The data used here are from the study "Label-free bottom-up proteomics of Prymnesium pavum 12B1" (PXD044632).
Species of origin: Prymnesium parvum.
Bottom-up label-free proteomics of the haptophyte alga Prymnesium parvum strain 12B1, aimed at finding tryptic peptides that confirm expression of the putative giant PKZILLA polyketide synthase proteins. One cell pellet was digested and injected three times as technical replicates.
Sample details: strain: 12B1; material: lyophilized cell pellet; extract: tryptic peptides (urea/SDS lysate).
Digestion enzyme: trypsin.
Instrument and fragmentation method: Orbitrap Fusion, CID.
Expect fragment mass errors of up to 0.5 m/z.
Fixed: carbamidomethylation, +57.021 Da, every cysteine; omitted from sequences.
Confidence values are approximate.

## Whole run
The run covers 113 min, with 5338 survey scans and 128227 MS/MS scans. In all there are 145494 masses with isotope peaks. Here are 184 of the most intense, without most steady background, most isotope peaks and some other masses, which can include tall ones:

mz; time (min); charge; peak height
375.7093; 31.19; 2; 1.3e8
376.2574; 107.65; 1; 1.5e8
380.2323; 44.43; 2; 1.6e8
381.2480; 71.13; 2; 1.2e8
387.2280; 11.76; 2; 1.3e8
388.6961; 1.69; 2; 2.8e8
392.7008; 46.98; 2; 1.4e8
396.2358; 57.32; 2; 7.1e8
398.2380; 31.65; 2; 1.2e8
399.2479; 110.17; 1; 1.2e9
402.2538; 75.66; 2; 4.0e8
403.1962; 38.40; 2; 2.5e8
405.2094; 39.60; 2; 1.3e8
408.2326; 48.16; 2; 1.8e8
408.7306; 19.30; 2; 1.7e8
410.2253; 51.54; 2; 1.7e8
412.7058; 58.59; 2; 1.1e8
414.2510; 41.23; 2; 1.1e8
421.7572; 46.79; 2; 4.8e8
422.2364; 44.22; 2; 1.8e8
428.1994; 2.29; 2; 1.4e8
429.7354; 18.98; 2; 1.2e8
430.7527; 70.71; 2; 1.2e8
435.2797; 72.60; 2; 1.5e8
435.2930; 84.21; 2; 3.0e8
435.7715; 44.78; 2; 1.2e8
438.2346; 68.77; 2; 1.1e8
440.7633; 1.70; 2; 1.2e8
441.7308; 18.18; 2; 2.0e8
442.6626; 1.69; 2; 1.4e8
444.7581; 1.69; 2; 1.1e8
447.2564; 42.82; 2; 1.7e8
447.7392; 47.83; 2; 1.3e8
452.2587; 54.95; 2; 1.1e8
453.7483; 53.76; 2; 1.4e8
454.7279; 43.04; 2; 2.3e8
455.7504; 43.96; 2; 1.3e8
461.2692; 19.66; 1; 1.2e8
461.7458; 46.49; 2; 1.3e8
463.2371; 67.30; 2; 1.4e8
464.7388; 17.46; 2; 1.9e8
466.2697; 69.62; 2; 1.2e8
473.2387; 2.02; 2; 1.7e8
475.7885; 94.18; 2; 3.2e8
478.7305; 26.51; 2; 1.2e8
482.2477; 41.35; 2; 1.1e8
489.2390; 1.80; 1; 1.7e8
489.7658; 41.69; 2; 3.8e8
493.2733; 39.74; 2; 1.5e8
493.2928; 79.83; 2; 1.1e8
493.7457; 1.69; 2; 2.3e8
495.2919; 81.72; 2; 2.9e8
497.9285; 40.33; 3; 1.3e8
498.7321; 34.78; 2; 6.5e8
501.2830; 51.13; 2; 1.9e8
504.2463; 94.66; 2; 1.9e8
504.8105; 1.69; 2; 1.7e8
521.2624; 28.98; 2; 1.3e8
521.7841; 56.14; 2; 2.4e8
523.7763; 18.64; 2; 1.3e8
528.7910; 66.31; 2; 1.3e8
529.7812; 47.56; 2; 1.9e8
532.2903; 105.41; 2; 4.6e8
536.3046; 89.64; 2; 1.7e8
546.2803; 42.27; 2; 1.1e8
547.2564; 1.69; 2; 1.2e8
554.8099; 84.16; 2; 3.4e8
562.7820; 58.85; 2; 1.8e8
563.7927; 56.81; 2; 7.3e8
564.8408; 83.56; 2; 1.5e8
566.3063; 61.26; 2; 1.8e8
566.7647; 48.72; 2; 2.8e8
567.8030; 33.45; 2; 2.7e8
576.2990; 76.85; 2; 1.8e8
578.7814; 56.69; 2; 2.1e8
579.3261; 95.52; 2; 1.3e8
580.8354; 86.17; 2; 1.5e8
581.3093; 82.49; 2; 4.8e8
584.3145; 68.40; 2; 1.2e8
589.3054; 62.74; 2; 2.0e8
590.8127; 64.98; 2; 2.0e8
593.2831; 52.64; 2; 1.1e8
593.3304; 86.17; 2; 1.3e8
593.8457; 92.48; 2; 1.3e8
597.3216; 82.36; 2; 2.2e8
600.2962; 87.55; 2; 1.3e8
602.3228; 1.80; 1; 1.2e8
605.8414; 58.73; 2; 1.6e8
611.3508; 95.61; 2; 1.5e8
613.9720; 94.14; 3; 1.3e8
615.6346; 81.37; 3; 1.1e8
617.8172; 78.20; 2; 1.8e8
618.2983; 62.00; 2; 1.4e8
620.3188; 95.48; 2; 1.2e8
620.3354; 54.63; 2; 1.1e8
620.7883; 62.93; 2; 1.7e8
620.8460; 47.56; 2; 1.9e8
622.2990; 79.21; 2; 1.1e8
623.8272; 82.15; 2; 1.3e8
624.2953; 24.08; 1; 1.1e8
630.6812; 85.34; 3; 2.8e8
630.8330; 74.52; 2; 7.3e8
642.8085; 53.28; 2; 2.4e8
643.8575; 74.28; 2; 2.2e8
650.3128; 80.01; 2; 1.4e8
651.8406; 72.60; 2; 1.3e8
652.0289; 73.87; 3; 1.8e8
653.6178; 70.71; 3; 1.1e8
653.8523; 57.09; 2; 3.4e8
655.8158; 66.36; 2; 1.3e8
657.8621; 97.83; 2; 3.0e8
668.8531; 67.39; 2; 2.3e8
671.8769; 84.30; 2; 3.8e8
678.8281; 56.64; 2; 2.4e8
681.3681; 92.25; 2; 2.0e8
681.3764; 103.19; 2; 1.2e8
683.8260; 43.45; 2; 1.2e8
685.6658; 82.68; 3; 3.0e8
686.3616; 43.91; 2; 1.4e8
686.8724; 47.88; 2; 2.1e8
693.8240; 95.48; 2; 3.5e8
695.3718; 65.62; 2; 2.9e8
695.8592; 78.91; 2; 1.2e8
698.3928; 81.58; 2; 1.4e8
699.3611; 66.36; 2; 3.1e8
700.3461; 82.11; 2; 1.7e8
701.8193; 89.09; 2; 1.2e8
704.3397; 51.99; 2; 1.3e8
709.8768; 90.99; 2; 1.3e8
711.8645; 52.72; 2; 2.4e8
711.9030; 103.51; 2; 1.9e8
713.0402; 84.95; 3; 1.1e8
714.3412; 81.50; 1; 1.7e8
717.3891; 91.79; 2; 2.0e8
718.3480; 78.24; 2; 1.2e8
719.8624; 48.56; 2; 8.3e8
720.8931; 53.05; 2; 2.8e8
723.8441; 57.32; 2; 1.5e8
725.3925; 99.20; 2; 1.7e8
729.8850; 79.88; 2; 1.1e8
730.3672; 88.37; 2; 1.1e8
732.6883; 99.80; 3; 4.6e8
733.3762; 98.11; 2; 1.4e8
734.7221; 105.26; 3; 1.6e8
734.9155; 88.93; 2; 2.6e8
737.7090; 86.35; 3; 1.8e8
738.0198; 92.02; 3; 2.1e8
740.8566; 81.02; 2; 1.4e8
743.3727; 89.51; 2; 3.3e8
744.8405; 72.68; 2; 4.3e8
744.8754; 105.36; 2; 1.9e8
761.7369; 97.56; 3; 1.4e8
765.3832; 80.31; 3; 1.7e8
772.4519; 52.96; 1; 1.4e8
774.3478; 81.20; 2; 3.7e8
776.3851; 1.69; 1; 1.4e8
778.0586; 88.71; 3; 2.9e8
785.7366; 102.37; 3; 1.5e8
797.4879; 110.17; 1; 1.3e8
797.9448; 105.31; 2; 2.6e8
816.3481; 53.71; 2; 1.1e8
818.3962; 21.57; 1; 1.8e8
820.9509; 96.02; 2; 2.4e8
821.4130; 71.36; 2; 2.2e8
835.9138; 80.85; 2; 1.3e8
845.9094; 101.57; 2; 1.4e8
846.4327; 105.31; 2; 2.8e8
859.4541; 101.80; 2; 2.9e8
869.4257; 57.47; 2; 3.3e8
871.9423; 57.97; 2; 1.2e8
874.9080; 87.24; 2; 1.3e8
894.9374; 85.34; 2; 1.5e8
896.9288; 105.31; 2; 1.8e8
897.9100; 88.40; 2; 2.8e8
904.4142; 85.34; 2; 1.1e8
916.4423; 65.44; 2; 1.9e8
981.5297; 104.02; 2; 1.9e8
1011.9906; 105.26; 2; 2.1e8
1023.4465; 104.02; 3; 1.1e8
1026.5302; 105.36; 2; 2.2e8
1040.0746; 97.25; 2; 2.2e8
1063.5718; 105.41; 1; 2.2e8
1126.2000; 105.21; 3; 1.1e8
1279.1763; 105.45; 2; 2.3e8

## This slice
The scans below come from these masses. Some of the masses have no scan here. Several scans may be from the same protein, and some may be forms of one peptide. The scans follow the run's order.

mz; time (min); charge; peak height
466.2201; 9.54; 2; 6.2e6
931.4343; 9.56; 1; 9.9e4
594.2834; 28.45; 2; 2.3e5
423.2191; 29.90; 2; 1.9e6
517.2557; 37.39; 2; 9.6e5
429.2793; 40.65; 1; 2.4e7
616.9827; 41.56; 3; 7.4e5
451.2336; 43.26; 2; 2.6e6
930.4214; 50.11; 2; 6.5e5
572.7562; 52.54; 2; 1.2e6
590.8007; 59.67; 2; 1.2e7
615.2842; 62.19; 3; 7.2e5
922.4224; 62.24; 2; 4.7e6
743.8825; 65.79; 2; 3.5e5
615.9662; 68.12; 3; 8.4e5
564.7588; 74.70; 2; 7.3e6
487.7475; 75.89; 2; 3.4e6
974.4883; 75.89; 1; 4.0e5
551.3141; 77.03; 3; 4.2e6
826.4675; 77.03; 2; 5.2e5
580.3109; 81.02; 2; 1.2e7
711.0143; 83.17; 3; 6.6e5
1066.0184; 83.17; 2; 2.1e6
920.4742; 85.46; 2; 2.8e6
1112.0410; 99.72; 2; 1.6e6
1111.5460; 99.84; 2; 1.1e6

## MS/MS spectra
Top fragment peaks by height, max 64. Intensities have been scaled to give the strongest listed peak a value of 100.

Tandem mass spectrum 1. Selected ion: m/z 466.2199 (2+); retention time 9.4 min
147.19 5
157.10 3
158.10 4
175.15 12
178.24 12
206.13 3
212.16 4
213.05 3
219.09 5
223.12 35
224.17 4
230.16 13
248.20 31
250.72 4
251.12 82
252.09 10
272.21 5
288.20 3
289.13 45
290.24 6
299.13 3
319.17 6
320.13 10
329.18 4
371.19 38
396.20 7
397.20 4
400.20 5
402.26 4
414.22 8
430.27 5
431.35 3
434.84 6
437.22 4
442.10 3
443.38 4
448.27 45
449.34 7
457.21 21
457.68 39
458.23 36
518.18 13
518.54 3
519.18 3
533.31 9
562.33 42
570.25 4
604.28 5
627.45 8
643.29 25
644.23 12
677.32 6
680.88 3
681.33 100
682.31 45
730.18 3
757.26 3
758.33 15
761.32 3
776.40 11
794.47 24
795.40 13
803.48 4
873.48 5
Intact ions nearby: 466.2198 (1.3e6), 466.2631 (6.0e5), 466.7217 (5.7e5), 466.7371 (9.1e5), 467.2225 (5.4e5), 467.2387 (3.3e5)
Assignments: {"175.15": "y1 +R", "289.13": "y3 +GG", "518.18": "y5 +ND", "681.33": "y6 +Y", "794.47": "y7 +L", "251.12": "b2 +HL", "414.22": "b3 +Y", "643.29": "b5 +ND", "757.26": "b7 +GG", "157.10": "y1-H2O", "158.10": "y1-NH3", "272.21": "y3-NH3", "776.40": "y7-H2O", "396.20": "b3-H2O", "223.12": "a2", "457.68": "precursor-H2O^2", "644.23": "b5 isotope", "682.31": "y6 isotope", "795.40": "y7 isotope"}
Shortlist:
- HLYNDGGR | 98%

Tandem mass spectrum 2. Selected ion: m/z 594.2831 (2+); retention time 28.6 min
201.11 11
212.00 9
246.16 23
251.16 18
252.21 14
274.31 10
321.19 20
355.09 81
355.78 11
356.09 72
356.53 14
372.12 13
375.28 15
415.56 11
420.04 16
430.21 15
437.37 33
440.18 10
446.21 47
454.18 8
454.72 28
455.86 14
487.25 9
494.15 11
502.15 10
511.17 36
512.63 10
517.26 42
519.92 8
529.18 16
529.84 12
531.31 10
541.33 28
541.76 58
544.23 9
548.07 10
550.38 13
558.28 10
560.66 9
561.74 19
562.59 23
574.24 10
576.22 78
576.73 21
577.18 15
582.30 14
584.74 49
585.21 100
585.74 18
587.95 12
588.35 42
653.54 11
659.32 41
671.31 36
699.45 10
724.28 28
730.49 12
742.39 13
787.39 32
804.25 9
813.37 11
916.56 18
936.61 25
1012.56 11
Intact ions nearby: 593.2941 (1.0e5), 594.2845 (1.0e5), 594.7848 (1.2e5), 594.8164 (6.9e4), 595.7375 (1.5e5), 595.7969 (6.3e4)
Assignments: {"246.16": "y2 +AR", "375.28": "y3 +E", "446.21": "y4 +A", "517.26": "y5 +A", "588.35": "y6 +A", "659.32": "y7 +A", "730.49": "y8 +A", "787.39": "y9 +G", "916.56": "y10 +E", "529.84": "y12^2 +AA", "201.11": "b2 +EA", "529.18": "b6", "671.31": "b8 +AA", "742.39": "b9 +A", "813.37": "b10 +A", "440.18": "b5-H2O", "511.17": "b6-H2O", "582.30": "b7-H2O", "724.28": "b9-H2O", "430.21": "a5", "585.21": "precursor-H2O^2"}
Shortlist:
- EAAEGAAAAAEAR | 99%

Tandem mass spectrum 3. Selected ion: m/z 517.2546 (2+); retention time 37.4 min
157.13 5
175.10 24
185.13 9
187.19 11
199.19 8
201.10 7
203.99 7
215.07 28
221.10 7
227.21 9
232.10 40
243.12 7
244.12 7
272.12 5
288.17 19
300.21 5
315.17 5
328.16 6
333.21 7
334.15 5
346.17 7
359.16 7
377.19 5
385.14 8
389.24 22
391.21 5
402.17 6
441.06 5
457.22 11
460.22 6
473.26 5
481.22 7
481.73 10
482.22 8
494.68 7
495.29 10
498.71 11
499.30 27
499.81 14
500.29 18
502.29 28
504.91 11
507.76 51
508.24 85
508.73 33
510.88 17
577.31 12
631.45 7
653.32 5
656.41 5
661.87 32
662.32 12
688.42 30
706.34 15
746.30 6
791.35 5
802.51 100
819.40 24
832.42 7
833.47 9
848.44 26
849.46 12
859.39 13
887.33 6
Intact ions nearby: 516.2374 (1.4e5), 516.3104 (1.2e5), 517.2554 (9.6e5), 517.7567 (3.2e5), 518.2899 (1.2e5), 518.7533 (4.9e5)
Assignments: {"175.10": "y1 +R", "288.17": "y2 +I", "389.24": "y3 +T", "502.29": "y4 +L", "631.45": "y5 +E", "688.42": "y6 +G", "802.51": "y7 +N", "481.73": "y8^2 +C", "232.10": "b2 +AC", "346.17": "b3 +N", "746.30": "b7", "859.39": "b8 +I", "157.13": "y1-H2O", "215.07": "b2-NH3", "328.16": "b3-H2O", "385.14": "b4-H2O", "203.99": "a2", "508.24": "precursor-H2O^2"}
Shortlist:
- ACNGELTIR | 99%

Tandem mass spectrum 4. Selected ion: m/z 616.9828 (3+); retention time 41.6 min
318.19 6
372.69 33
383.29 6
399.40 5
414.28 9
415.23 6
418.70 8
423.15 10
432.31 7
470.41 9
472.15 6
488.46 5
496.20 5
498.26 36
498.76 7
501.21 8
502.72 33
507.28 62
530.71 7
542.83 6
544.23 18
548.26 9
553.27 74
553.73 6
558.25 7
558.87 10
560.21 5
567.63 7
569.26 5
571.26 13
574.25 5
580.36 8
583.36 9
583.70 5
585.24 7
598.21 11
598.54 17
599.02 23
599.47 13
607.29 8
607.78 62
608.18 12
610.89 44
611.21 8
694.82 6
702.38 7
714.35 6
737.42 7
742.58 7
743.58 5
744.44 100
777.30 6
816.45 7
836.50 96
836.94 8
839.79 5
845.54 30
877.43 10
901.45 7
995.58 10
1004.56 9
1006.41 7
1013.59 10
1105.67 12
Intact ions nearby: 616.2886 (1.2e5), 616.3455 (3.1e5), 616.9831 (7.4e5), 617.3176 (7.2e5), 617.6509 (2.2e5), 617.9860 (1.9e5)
Assignments: {"548.26": "y5", "744.44": "y7 +PV", "372.69": "y7^2", "845.54": "y8 +T", "1013.59": "y10 +PA", "507.28": "y10^2", "542.83": "y11^2 +A", "399.40": "b4", "607.29": "b6 +HA", "383.29": "b8^2 +SA", "836.50": "b9 +A", "418.70": "b9^2", "1004.56": "b11 +PA", "502.72": "b11^2", "1105.67": "b12 +T", "553.27": "b12^2", "816.45": "b17^2", "995.58": "y10-H2O", "737.42": "a8", "611.21": "precursor-H2O^3"}
Shortlist:
- VGEIHASAAPATPVQDSAK | 99%

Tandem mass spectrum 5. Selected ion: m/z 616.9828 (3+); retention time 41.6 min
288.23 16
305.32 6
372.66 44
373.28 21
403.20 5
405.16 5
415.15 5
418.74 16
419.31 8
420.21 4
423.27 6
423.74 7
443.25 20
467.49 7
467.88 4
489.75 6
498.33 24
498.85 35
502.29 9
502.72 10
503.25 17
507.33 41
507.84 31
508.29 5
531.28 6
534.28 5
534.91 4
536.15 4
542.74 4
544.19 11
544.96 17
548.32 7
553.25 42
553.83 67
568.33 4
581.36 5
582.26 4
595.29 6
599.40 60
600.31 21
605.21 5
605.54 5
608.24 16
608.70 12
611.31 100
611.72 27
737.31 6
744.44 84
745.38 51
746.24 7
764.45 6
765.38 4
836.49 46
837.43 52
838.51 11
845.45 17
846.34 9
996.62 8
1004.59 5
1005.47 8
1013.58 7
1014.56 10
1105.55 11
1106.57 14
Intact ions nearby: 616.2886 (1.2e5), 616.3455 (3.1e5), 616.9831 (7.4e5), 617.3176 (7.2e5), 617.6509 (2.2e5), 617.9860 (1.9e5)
The same precursor as scan 4 and at about the same time. The peaks in common include that scan's b12^2, y5, y7, y7^2, y8, y10, y10^2 and y11^2.
Assignments: {"305.32": "y3 +SAK", "548.32": "y5 +QD", "744.44": "y7 +PV", "372.66": "y7^2", "845.45": "y8 +T", "423.27": "y8^2", "1013.58": "y10 +PA", "507.33": "y10^2", "542.74": "y11^2 +A", "836.49": "b9", "418.74": "b9^2", "467.49": "b10^2 +P", "1004.59": "b11 +A", "503.25": "b11^2", "1105.55": "b12 +T", "553.25": "b12^2", "288.23": "y3-NH3", "403.20": "y4-NH3", "531.28": "y5-NH3", "996.62": "y10-NH3", "498.33": "y10-H2O^2", "611.31": "precursor-H2O^3", "745.38": "y7 isotope", "846.34": "y8 isotope"}
Shortlist:
- VGEIHASAAPATPVQDSAK | 99%

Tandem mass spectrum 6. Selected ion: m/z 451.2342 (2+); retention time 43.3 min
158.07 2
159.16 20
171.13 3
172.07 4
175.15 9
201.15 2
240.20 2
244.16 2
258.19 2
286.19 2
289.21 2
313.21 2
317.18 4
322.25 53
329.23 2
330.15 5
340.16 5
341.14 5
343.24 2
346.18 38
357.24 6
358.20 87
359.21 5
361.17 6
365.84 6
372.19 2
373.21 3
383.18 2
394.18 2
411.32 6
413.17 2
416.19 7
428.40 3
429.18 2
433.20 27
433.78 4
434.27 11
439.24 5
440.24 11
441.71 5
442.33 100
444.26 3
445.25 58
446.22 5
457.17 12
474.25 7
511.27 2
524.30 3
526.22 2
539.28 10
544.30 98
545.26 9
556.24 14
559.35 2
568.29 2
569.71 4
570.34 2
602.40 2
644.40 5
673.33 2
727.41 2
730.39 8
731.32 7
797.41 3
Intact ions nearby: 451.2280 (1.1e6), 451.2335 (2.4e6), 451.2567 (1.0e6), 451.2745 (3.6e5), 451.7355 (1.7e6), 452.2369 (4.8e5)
Assignments: {"175.15": "y1 +R", "289.21": "y2 +N", "346.18": "y3 +G", "445.25": "y4 +V", "544.30": "y5 +V", "730.39": "y6 +W", "394.18": "y7^2 +G", "172.07": "b2 +NG", "358.20": "b3 +W", "457.17": "b4 +V", "556.24": "b5 +V", "158.07": "y1-NH3", "329.23": "y3-NH3", "340.16": "b3-H2O", "439.24": "b4-H2O", "440.24": "b4-NH3", "539.28": "b5-NH3", "330.15": "a3", "442.33": "precursor-H2O^2", "159.16": "W immonium", "359.21": "b3 isotope", "446.22": "y4 isotope", "545.26": "y5 isotope"}
Shortlist:
- NGWVVGNR | 99%

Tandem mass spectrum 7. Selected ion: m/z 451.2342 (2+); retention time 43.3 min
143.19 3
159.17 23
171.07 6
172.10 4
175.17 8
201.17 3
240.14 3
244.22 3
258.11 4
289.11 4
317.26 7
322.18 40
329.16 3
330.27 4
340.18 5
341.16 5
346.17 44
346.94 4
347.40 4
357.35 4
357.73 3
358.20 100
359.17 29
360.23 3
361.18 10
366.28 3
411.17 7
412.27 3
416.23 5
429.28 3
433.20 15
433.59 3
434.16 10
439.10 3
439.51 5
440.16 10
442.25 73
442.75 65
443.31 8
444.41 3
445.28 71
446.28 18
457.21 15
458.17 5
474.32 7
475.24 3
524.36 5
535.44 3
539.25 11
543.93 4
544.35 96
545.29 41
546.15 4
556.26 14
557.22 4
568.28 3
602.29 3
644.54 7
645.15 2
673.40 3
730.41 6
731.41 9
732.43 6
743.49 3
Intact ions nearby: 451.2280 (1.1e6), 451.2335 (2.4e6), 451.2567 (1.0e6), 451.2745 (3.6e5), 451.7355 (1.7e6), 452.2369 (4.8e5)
The same precursor as scan 6 and at about the same time. Recurring here: scan 6's b4, b5, y1, y2, y3, y4, y5 and y6.
Assignments: {"175.17": "y1 +R", "289.11": "y2 +N", "346.17": "y3 +G", "445.28": "y4 +V", "544.35": "y5 +V", "730.41": "y6 +W", "358.20": "b3 +NGW", "457.21": "b4 +V", "556.26": "b5 +V", "329.16": "y3-NH3", "340.18": "b3-H2O", "341.16": "b3-NH3", "440.16": "b4-NH3", "539.25": "b5-NH3", "330.27": "a3", "429.28": "a4", "442.25": "precursor-H2O^2", "159.17": "W immonium", "359.17": "b3 isotope", "446.28": "y4 isotope", "458.17": "b4 isotope", "545.29": "y5 isotope", "557.22": "b5 isotope"}
Shortlist:
- NGWVVGNR | 99%

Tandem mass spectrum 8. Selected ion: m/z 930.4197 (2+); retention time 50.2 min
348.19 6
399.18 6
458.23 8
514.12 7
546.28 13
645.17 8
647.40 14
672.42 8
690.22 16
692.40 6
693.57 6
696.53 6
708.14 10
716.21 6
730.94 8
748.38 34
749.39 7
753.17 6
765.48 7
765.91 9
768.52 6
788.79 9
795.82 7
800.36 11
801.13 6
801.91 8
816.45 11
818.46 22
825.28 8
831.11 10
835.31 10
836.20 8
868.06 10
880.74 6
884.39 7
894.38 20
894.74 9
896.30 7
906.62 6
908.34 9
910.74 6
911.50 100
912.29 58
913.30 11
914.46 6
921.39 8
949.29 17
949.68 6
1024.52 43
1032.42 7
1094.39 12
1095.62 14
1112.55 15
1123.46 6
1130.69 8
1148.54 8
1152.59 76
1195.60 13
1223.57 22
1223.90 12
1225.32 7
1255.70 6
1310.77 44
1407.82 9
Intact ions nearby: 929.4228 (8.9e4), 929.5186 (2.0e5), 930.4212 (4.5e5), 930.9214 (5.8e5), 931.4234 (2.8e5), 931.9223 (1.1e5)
Assignments: {"546.28": "y5", "647.40": "y6 +T", "748.38": "y7 +T", "911.50": "y8 +Y", "1024.52": "y9 +I", "1095.62": "y10 +A", "1152.59": "y11 +G", "1223.57": "y12 +A", "1310.77": "y13 +S", "348.19": "b3 +AEM[Oxidation]", "708.14": "b7", "765.48": "b8 +G", "949.29": "b10 +AI", "1112.55": "b11 +Y", "399.18": "y4-H2O", "894.38": "y8-NH3", "690.22": "b7-H2O", "818.46": "b9-H2O", "1094.39": "b11-H2O", "1195.60": "b12-H2O", "749.39": "y7 isotope"}
Shortlist:
- AEM[Oxidation]TTSAGAIYTTENAGR | 99%

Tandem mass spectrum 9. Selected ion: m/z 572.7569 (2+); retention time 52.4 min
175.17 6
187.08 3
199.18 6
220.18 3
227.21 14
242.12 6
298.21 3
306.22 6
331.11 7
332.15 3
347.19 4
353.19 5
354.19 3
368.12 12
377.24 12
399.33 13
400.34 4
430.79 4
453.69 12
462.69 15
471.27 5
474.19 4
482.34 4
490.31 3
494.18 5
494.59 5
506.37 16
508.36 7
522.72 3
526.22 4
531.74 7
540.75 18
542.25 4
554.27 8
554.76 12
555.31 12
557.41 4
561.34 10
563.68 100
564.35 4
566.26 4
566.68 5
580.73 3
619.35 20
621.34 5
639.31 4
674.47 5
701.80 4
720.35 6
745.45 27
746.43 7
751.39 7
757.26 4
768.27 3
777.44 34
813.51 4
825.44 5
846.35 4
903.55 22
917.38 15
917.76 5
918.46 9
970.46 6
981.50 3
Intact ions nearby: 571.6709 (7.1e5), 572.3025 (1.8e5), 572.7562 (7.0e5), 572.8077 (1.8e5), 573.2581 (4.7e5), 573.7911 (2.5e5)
Assignments: {"175.17": "y1 +R", "306.22": "y2 +M", "377.24": "y3 +A", "506.37": "y4 +E", "619.35": "y5 +L", "720.35": "y6 +T", "777.44": "y7 +G", "462.69": "y8^2 +M[Oxidation]", "981.50": "y9 +G", "368.12": "b3 +YGM[Oxidation]", "526.22": "b5 +GT", "639.31": "b6 +L", "768.27": "b7 +E", "970.46": "b9 +AM", "621.34": "b6-H2O", "563.68": "precursor-H2O^2"}
Shortlist:
- YGM[Oxidation]GTLEAMR | 99%

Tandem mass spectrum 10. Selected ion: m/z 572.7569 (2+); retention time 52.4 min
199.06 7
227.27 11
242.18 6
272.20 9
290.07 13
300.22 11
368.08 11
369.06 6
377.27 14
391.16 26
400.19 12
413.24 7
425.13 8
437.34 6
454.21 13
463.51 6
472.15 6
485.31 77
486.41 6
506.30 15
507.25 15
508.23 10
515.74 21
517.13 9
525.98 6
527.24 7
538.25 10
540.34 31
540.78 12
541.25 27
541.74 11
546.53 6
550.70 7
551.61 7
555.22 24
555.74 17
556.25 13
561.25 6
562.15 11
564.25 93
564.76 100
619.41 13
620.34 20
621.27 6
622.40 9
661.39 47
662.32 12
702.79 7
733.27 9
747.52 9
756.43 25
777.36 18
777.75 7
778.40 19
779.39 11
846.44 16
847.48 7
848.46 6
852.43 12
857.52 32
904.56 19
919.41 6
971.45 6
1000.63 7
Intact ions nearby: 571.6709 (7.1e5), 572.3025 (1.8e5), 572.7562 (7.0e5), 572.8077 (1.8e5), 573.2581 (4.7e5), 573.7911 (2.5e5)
Same precursor as scan 9 and at about the same time. Shared peaks include scan 9's b3, y3, y4, y5 and y7.
Assignments: {"377.27": "y3 +AMR", "506.30": "y4 +E", "619.41": "y5 +L", "777.36": "y7 +GT", "368.08": "b3 +YGM[Oxidation]", "425.13": "b4 +G"}
Shortlist:
- YGM[Oxidation]GTLEAMR | 99%

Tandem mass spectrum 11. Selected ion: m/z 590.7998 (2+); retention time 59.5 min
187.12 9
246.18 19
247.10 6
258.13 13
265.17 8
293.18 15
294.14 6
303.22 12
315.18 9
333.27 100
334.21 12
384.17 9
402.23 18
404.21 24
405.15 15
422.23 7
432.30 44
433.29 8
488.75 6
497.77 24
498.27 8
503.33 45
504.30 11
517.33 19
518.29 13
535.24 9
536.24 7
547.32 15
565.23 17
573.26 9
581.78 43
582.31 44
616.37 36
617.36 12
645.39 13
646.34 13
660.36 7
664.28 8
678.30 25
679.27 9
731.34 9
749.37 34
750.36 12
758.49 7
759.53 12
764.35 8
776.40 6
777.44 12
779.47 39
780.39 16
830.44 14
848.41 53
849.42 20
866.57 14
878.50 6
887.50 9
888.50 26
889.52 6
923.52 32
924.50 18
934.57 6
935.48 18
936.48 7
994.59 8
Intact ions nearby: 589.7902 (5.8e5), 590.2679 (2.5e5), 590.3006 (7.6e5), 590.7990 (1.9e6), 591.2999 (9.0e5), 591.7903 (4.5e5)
Assignments: {"246.18": "y2 +AR", "333.27": "y3 +S", "432.30": "y4 +V", "503.33": "y5 +A", "616.37": "y6 +L", "779.47": "y7 +Y", "866.57": "y8 +S", "923.52": "y9 +G", "994.59": "y10 +A", "497.77": "y10^2", "187.12": "b2 +DA", "258.13": "b3 +A", "315.18": "b4 +G", "402.23": "b5 +S", "565.23": "b6 +Y", "678.30": "b7 +L", "749.37": "b8 +A", "848.41": "b9 +V", "935.48": "b10 +S", "488.75": "y10-H2O^2", "384.17": "b5-H2O", "547.32": "b6-H2O", "660.36": "b7-H2O", "731.34": "b8-H2O", "830.44": "b9-H2O", "581.78": "precursor-H2O^2", "433.29": "y4 isotope", "504.30": "y5 isotope", "617.36": "y6 isotope", "679.27": "b7 isotope", "750.36": "b8 isotope", "780.39": "y7 isotope", "849.42": "b9 isotope", "924.50": "y9 isotope", "936.48": "b10 isotope"}
Shortlist:
- DAAGSYLAVSAR | 99%

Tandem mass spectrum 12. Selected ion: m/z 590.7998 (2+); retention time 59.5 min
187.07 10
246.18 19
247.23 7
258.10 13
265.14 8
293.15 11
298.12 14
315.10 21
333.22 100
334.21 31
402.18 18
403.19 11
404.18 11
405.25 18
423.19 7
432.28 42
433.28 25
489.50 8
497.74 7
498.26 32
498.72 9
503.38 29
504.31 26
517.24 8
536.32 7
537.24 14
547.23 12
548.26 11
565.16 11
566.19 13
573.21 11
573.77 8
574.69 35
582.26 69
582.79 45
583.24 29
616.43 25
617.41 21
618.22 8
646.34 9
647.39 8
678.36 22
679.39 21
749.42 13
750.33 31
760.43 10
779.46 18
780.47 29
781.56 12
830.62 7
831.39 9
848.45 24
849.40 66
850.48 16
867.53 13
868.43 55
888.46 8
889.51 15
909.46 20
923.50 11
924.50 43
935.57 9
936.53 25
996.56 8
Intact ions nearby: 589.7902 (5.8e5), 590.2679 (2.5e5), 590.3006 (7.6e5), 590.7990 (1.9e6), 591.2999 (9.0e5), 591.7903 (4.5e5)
Same precursor as scan 11 and at about the same time. The peaks in common include scan 11's y2, y3, y4, y5, y6, y7, y9 and y10^2.
Assignments: {"246.18": "y2 +AR", "333.22": "y3 +S", "432.28": "y4 +V", "503.38": "y5 +A", "616.43": "y6 +L", "779.46": "y7 +Y", "923.50": "y9 +GS", "498.26": "y10^2 +A", "187.07": "b2 +DA", "258.10": "b3 +A", "315.10": "b4 +G", "402.18": "b5 +S", "565.16": "b6 +Y", "678.36": "b7 +L", "749.42": "b8 +A", "848.45": "b9 +V", "935.57": "b10 +S", "547.23": "b6-H2O", "830.62": "b9-H2O", "537.24": "a6", "582.26": "precursor-H2O^2"}
Shortlist:
- DAAGSYLAVSAR | 99%

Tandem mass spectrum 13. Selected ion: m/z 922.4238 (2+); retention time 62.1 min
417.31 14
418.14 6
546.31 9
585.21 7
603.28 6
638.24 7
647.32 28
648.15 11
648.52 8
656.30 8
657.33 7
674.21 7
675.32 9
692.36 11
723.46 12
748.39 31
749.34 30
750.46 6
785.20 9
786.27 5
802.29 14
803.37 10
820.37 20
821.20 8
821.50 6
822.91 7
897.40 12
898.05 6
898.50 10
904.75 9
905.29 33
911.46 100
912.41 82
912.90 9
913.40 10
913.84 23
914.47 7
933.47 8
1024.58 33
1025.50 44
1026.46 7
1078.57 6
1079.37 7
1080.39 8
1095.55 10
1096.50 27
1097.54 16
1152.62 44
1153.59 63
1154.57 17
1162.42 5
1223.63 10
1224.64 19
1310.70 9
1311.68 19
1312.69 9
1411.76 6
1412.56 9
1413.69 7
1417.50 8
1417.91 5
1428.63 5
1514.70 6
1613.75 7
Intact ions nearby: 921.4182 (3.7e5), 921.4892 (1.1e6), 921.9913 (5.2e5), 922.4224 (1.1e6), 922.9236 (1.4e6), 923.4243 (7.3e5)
Against scan 8, the neutral mass is about 15.99 Da lighter. The peaks in common include that scan's y6, y7, y8, y9, y10, y11, y12 and y13. Shifted by that mass: that scan's b7 to 692.36, b8 to 749.34, b10 to 933.47, b11 to 1096.50.
Assignments: {"417.31": "y4", "546.31": "y5 +E", "647.32": "y6 +T", "748.39": "y7 +T", "911.46": "y8 +Y", "1024.58": "y9 +I", "1095.55": "y10 +A", "1152.62": "y11 +G", "1223.63": "y12 +A", "1310.70": "y13 +S", "1411.76": "y14 +T", "692.36": "b7", "749.34": "b8 +G", "820.37": "b9 +A", "933.47": "b10 +I", "1096.50": "b11 +Y", "603.28": "b6-H2O", "674.21": "b7-H2O", "675.32": "b7-NH3", "802.29": "b9-H2O", "648.15": "y6 isotope", "750.46": "b8 isotope", "821.20": "b9 isotope", "1097.54": "b11 isotope"}
Shortlist:
- AEMTTSAGAIYTTENAGR | 99%

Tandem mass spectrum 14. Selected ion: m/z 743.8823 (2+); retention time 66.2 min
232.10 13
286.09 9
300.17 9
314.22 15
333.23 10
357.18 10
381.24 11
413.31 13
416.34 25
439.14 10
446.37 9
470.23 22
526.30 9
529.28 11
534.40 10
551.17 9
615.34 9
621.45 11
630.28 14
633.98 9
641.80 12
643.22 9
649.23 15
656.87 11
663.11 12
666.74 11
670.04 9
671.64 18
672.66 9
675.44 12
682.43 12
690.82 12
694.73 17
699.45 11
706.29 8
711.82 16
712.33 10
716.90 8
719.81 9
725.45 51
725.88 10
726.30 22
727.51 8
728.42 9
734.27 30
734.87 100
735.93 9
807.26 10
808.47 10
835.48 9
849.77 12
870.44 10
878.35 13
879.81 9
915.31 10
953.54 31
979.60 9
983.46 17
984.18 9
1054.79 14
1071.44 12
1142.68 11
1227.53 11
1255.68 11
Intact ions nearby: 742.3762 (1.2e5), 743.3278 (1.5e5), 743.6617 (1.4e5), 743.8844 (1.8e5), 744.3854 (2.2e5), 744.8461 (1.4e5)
Assignments: {"232.10": "y2 +GR", "416.34": "y4 +AI", "529.28": "y5 +I", "671.64": "y7 +AA", "728.42": "y8 +G", "953.54": "y10 +PQ", "1054.79": "y11 +T", "286.09": "b3 +ADV", "534.40": "b5 +M[Oxidation]T", "1071.44": "b11", "1142.68": "b12 +A", "1255.68": "b13 +I", "870.44": "b9-NH3", "734.87": "precursor-H2O^2", "672.66": "y7 isotope"}
Shortlist:
- ADVM[Oxidation]TPQGAAIAIGR | 99%

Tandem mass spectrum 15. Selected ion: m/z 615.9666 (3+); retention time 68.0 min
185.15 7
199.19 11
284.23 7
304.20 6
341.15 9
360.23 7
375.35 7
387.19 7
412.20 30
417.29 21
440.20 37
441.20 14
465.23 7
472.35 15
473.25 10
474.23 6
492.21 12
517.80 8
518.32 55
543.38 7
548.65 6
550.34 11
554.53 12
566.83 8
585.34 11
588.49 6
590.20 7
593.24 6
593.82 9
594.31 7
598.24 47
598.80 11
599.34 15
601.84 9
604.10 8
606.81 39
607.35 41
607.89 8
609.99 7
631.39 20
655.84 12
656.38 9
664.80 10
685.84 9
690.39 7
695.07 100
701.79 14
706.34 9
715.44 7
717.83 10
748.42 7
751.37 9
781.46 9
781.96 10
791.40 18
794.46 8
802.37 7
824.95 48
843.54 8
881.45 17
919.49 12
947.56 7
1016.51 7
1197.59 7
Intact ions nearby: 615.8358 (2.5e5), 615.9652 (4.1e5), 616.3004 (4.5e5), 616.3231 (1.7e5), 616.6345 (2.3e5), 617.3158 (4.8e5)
Assignments: {"304.20": "y2 +ER", "417.29": "y3 +L", "518.32": "y4 +T", "631.39": "y5 +I", "794.46": "y6 +Y", "881.45": "y7 +S", "695.07": "y12^2", "664.80": "b12^2", "715.44": "b13^2 +T", "593.82": "y10-H2O^2", "685.84": "y12-H2O^2", "341.15": "b3-H2O", "440.20": "b4-H2O", "947.56": "b9-H2O", "517.80": "b10-H2O^2", "1197.59": "b11-H2O", "655.84": "b12-H2O^2", "706.34": "b13-H2O^2", "751.37": "a7", "609.99": "precursor-H2O^3", "441.20": "b4-H2O isotope"}
Shortlist:
- ENDVPSHSVSYITLER | 99%

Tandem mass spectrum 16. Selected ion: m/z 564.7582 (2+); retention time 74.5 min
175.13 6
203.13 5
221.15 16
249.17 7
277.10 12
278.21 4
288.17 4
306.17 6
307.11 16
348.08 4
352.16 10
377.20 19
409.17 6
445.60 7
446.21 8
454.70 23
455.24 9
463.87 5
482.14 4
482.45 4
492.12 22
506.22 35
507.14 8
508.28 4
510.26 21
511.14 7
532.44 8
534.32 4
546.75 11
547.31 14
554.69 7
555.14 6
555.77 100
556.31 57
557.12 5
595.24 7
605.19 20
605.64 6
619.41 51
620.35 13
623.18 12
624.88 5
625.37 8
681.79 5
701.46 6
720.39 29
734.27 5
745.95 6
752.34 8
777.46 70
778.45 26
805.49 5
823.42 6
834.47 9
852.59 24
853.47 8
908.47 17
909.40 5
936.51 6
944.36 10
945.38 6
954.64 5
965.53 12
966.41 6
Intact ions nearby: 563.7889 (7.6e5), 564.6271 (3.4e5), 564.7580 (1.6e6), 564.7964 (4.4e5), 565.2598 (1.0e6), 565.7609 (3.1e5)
Against scan 9, the neutral mass is about 16.00 Da lighter. Recurring here: scan 9's y1, y2, y3, y4, y5, y6 and y7. Moved by the same mass, divided by the ion's charge: scan 9's b3 to 352.16, b5 to 510.26, b6 to 623.18, b7 to 752.34, y8^2 to 454.70.
Assignments: {"175.13": "y1 +R", "306.17": "y2 +M", "377.20": "y3 +A", "506.22": "y4 +E", "619.41": "y5 +L", "720.39": "y6 +T", "777.46": "y7 +G", "908.47": "y8 +M", "454.70": "y8^2", "965.53": "y9 +G", "221.15": "b2 +YG", "352.16": "b3 +M", "409.17": "b4 +G", "510.26": "b5 +T", "623.18": "b6 +L", "752.34": "b7 +E", "823.42": "b8 +A", "288.17": "y2-H2O", "203.13": "b2-H2O", "734.27": "b7-H2O", "936.51": "b9-H2O", "555.77": "precursor-H2O^2", "507.14": "y4 isotope", "511.14": "b5 isotope", "620.35": "y5 isotope", "778.45": "y7 isotope", "909.40": "y8 isotope", "966.41": "y9 isotope"}
Shortlist:
- YGMGTLEAMR | 99%

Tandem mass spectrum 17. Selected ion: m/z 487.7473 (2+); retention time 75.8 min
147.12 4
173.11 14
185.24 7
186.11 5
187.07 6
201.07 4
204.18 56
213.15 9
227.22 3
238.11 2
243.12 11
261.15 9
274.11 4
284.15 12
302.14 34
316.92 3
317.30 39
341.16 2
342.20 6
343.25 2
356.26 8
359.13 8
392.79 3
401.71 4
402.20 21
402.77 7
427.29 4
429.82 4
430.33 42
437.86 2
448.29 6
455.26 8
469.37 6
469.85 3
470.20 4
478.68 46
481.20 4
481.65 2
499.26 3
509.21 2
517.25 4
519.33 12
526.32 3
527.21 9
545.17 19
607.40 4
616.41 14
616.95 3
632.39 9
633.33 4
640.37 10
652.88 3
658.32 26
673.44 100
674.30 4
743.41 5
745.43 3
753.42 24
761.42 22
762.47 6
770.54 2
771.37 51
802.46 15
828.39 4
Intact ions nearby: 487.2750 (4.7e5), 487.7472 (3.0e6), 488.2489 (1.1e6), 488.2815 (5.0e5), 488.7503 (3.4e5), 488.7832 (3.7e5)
Assignments: {"147.12": "y1 +K", "204.18": "y2 +G", "317.30": "y3 +I", "430.33": "y4 +I", "616.41": "y5 +W", "673.44": "y6 +G", "802.46": "y7 +E", "401.71": "y7^2", "173.11": "b2 +DG", "302.14": "b3 +E", "359.13": "b4 +G", "545.17": "b5 +W", "658.32": "b6 +I", "771.37": "b7 +I", "828.39": "b8 +G", "284.15": "b3-H2O", "341.16": "b4-H2O", "527.21": "b5-H2O", "640.37": "b6-H2O", "753.42": "b7-H2O", "274.11": "a3", "517.25": "a5", "743.41": "a7", "478.68": "precursor-H2O^2", "674.30": "y6 isotope"}
Shortlist:
- DGEGWIIGK | 99%

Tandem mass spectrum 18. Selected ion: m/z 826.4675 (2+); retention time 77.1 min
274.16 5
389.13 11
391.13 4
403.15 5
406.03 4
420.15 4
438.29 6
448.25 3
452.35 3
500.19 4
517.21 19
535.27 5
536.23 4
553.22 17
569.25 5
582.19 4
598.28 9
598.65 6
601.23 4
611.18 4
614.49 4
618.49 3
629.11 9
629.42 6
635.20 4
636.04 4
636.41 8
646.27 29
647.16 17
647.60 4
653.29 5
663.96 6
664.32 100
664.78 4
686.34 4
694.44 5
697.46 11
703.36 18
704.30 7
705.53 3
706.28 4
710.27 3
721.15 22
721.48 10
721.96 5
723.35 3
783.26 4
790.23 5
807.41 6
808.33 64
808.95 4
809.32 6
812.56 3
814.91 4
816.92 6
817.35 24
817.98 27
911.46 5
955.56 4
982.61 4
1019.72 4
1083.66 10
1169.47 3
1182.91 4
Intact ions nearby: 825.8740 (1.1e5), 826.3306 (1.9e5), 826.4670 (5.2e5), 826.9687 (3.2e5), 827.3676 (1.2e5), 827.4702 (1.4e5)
Assignments: {"598.28": "y5", "697.46": "y6 +V", "911.46": "y8 +VD", "982.61": "y9 +A", "1083.66": "y10 +T", "569.25": "b5", "955.56": "b9", "452.35": "b4-H2O", "653.29": "b6-NH3", "723.35": "b7-H2O", "817.35": "precursor-H2O^2"}
Shortlist:
- QLLDVTAVDVPTRPK | 99%

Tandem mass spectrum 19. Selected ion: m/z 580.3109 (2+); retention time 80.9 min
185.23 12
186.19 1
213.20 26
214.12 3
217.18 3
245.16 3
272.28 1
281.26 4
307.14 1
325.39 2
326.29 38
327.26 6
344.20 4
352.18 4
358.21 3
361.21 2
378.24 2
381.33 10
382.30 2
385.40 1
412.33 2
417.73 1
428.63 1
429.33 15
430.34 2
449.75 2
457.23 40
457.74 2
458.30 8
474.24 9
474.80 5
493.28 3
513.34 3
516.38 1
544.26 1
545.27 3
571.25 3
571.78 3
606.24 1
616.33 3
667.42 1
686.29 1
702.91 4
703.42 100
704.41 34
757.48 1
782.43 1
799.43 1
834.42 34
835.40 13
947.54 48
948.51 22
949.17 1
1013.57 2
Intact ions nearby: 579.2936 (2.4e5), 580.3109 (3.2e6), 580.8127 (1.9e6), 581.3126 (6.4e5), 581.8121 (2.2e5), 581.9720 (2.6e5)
Assignments: {"307.14": "y2 +CK", "378.24": "y3 +A", "493.28": "y4 +D", "703.42": "y6 +PI", "352.18": "y6^2", "834.42": "y7 +M", "947.54": "y8 +L", "474.24": "y8^2", "213.20": "b2 +VL", "326.29": "b3 +L", "457.23": "b4 +M", "667.42": "b6 +PI", "1013.57": "b9 +DAC", "361.21": "y3-NH3", "185.23": "a2", "429.33": "a4", "571.25": "precursor-H2O^2", "704.41": "y6 isotope", "835.40": "y7 isotope", "948.51": "y8 isotope"}
Shortlist:
- VLLMPIDACK | 99%

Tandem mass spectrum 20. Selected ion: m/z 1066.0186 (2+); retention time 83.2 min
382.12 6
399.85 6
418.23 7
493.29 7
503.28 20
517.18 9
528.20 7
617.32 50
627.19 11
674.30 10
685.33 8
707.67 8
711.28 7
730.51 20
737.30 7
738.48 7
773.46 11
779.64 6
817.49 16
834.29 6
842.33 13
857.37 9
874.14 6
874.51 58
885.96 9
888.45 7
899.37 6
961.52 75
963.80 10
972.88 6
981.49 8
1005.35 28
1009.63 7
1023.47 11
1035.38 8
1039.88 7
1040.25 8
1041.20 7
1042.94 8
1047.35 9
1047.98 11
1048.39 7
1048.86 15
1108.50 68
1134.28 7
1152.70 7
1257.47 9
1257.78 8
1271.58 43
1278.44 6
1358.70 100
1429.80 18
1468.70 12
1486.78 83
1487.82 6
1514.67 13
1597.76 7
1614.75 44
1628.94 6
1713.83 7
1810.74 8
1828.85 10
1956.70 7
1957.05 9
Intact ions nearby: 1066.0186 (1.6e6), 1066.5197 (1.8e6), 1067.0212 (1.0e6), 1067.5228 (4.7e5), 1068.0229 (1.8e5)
Assignments: {"503.28": "y4", "617.32": "y5 +N", "730.51": "y6 +I", "817.49": "y7 +S", "874.51": "y8 +G", "961.52": "y9 +S", "1108.50": "y10 +F", "1271.58": "y11 +Y", "1358.70": "y12 +S", "1429.80": "y13 +A", "1486.78": "y14 +G", "1614.75": "y15 +Q", "1713.83": "y16 +V", "885.96": "y17^2 +G", "418.23": "b5", "517.18": "b6 +V", "773.46": "b9 +QGA", "1023.47": "b11 +SY", "1257.47": "b13 +FS", "1514.67": "b16 +GSI", "1628.94": "b17 +N", "1828.85": "b19 +SI", "1957.05": "b20 +Q", "1468.70": "y14-H2O", "1597.76": "y15-NH3", "685.33": "b8-NH3", "842.33": "b10-H2O", "1005.35": "b11-H2O", "1810.74": "b19-H2O", "674.30": "a8", "627.19": "b7-H2O or y11-H2O^2", "857.37": "y16^2 or y8-NH3", "1487.82": "y14 isotope"}
Shortlist:
- VSSSGVQGASYFSGSINSIQR | 99%

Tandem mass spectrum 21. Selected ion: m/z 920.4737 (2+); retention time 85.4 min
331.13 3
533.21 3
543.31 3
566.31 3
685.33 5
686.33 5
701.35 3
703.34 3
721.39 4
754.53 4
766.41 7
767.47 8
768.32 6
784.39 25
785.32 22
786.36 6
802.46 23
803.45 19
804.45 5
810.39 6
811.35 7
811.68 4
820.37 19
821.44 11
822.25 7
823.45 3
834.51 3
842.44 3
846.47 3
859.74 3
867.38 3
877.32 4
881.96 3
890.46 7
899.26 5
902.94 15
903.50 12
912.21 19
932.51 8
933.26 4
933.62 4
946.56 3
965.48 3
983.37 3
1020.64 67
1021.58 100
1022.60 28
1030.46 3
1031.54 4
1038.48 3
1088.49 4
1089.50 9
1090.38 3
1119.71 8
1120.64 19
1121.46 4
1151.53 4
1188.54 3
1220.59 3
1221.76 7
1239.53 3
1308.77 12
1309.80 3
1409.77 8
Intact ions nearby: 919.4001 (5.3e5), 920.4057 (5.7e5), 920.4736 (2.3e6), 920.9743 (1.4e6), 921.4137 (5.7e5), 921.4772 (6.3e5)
Assignments: {"331.13": "y3 +ALK", "810.39": "y7", "1020.64": "y9 +PI", "1119.71": "y10 +V", "1220.59": "y11 +T", "533.21": "b5", "721.39": "b7 +ST", "820.37": "b8 +V", "1030.46": "b10 +PI", "703.34": "b7-H2O", "802.46": "b8-H2O", "821.44": "b8 isotope"}
Shortlist:
- TTTQTSTVPIGYMQALK | 90%

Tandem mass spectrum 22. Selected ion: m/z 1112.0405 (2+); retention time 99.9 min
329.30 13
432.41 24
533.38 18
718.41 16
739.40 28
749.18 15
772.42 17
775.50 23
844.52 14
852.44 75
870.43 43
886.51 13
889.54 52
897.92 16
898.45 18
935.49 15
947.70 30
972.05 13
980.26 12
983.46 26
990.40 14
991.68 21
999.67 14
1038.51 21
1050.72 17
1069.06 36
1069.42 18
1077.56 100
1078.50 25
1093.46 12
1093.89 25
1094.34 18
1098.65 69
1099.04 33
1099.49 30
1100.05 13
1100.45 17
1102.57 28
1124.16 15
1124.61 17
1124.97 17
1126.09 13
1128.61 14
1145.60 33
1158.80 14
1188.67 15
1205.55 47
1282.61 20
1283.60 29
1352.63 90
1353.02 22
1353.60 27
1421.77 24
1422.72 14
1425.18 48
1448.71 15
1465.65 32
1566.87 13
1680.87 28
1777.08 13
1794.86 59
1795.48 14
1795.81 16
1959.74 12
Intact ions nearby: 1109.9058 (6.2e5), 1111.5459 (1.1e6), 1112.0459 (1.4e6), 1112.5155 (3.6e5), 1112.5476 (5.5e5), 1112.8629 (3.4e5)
Assignments: {"432.41": "y3 +WVK", "533.38": "y4 +T", "718.41": "y6 +GQ", "775.50": "y7 +G", "889.54": "y8 +N", "990.40": "y9 +T", "1077.56": "y10 +S", "1205.55": "y11 +Q", "1352.63": "y12 +F", "1465.65": "y13 +I", "1566.87": "y14 +T", "1680.87": "y16 +GG", "1794.86": "y18 +GG", "897.92": "y18^2", "947.70": "y19^2 +V", "983.46": "y20^2 +A", "329.30": "b3 +AWA", "870.43": "b10", "1145.60": "b12 +FQ", "1188.67": "y11-NH3", "1448.71": "y13-NH3", "739.40": "b9-H2O", "852.44": "b10-H2O", "1128.61": "b12-NH3", "1102.57": "precursor-H2O^2", "1078.50": "y10 isotope"}
Shortlist:
- AWAVGGGGTIFQSTNGGQTWVK selected as M+1 | 90%

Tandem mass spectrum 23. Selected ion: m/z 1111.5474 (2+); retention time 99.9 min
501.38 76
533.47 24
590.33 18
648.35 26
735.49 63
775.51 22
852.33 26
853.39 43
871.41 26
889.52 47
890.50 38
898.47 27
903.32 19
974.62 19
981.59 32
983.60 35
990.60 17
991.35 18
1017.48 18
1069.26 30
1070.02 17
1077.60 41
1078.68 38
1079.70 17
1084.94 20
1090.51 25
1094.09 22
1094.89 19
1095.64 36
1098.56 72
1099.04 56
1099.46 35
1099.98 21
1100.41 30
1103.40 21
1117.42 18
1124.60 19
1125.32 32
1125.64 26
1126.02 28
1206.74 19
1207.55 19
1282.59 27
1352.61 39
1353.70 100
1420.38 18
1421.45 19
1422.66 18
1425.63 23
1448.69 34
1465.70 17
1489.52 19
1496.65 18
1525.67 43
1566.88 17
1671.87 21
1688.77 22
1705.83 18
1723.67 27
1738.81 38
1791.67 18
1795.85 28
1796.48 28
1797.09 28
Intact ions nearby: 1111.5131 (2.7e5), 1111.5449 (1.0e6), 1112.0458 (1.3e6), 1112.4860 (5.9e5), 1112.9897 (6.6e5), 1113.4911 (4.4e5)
Assignments: {"533.47": "y4", "775.51": "y7 +GGQ", "889.52": "y8 +N", "990.60": "y9 +T", "1077.60": "y10 +S", "1352.61": "y12 +FQ", "1465.70": "y13 +I", "1566.88": "y14 +T", "1017.48": "b11", "871.41": "y8-H2O", "852.33": "b10-H2O", "1671.87": "b18-H2O", "1103.40": "precursor-NH3^2"}
Shortlist:
- AWAVGGGGTIFQSTNGGQTWVK | 90%

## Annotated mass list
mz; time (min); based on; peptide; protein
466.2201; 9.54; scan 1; HLYNDGGR; ADP,ATP carrier protein (A0AB34JJH5)
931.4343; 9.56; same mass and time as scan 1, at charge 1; HLYNDGGR; ADP,ATP carrier protein (A0AB34JJH5)
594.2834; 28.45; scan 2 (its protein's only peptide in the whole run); EAAEGAAAAAEAR; PDZ domain-containing protein (A0AB34IGL7) (rests on one peptide)
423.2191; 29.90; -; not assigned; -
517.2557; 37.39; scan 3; ACNGELTIR; Bromo domain-containing protein (A0AB34IVN7)
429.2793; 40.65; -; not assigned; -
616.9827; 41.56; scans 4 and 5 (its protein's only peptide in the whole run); VGEIHASAAPATPVQDSAK; AAA+ ATPase domain-containing protein (A0AB34JAK7) (rests on one peptide)
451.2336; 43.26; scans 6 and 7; NGWVVGNR; Photosynthesis system II assembly factor Ycf48/Hcf136-like domain-containing protein (A0AB34K0B2)
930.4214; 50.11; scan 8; AEM[Oxidation]TTSAGAIYTTENAGR; Photosynthesis system II assembly factor Ycf48/Hcf136-like domain-containing protein (A0AB34K0B2)
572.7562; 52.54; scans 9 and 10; YGM[Oxidation]GTLEAMR; ADP,ATP carrier protein (A0AB34JJH5)
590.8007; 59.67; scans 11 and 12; DAAGSYLAVSAR; Photosynthesis system II assembly factor Ycf48/Hcf136-like domain-containing protein (A0AB34K0B2)
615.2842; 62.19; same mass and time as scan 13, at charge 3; AEMTTSAGAIYTTENAGR; Photosynthesis system II assembly factor Ycf48/Hcf136-like domain-containing protein (A0AB34K0B2)
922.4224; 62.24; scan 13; AEMTTSAGAIYTTENAGR; Photosynthesis system II assembly factor Ycf48/Hcf136-like domain-containing protein (A0AB34K0B2)
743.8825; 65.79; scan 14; ADVM[Oxidation]TPQGAAIAIGR; Uncharacterized protein (A0AB34IB48)
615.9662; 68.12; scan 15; ENDVPSHSVSYITLER; Uncharacterized protein (A0AB34IB48)
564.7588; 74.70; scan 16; YGMGTLEAMR; ADP,ATP carrier protein (A0AB34JJH5)
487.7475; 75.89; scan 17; DGEGWIIGK; Photosynthesis system II assembly factor Ycf48/Hcf136-like domain-containing protein (A0AB34K0B2)
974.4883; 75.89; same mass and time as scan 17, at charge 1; DGEGWIIGK; Photosynthesis system II assembly factor Ycf48/Hcf136-like domain-containing protein (A0AB34K0B2)
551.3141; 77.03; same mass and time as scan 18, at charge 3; QLLDVTAVDVPTRPK; NADH:ubiquinone oxidoreductase 30kDa subunit domain-containing protein (A0AB34J8U6)
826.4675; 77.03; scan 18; QLLDVTAVDVPTRPK; NADH:ubiquinone oxidoreductase 30kDa subunit domain-containing protein (A0AB34J8U6)
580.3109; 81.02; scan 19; VLLMPIDACK; ADP,ATP carrier protein (A0AB34JJH5)
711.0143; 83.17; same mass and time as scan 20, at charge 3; VSSSGVQGASYFSGSINSIQR; Photosynthesis system II assembly factor Ycf48/Hcf136-like domain-containing protein (A0AB34K0B2)
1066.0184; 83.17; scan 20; VSSSGVQGASYFSGSINSIQR; Photosynthesis system II assembly factor Ycf48/Hcf136-like domain-containing protein (A0AB34K0B2)
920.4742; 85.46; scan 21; TTTQTSTVPIGYMQALK; ADP,ATP carrier protein (A0AB34JJH5)
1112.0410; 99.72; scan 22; AWAVGGGGTIFQSTNGGQTWVK selected as M+1; Photosynthesis system II assembly factor Ycf48/Hcf136-like domain-containing protein (A0AB34K0B2)
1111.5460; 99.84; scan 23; AWAVGGGGTIFQSTNGGQTWVK; Photosynthesis system II assembly factor Ycf48/Hcf136-like domain-containing protein (A0AB34K0B2)

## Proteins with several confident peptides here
- Scans 1, 9, 10, 16, 19 and 21: 4 peptides of ADP,ATP carrier protein (AB1Y20_022401, A0AB34JJH5). These scans cover residues 114-131, 195-204 and 298-314 of its 359 residues.
- Scans 6, 7, 8, 11, 12, 13, 17, 20, 22 and 23: 6 peptides of Photosynthesis system II assembly factor Ycf48/Hcf136-like domain-containing protein (AB1Y20_020750, A0AB34K0B2). These scans cover residues 91-98, 136-144, 182-199, 216-248 and 335-356 of its 390 residues.
- Scans 14 and 15: 2 peptides of Uncharacterized protein (AB1Y20_017069, A0AB34IB48). These scans cover residues 132-146 and 154-169 of its 170 residues.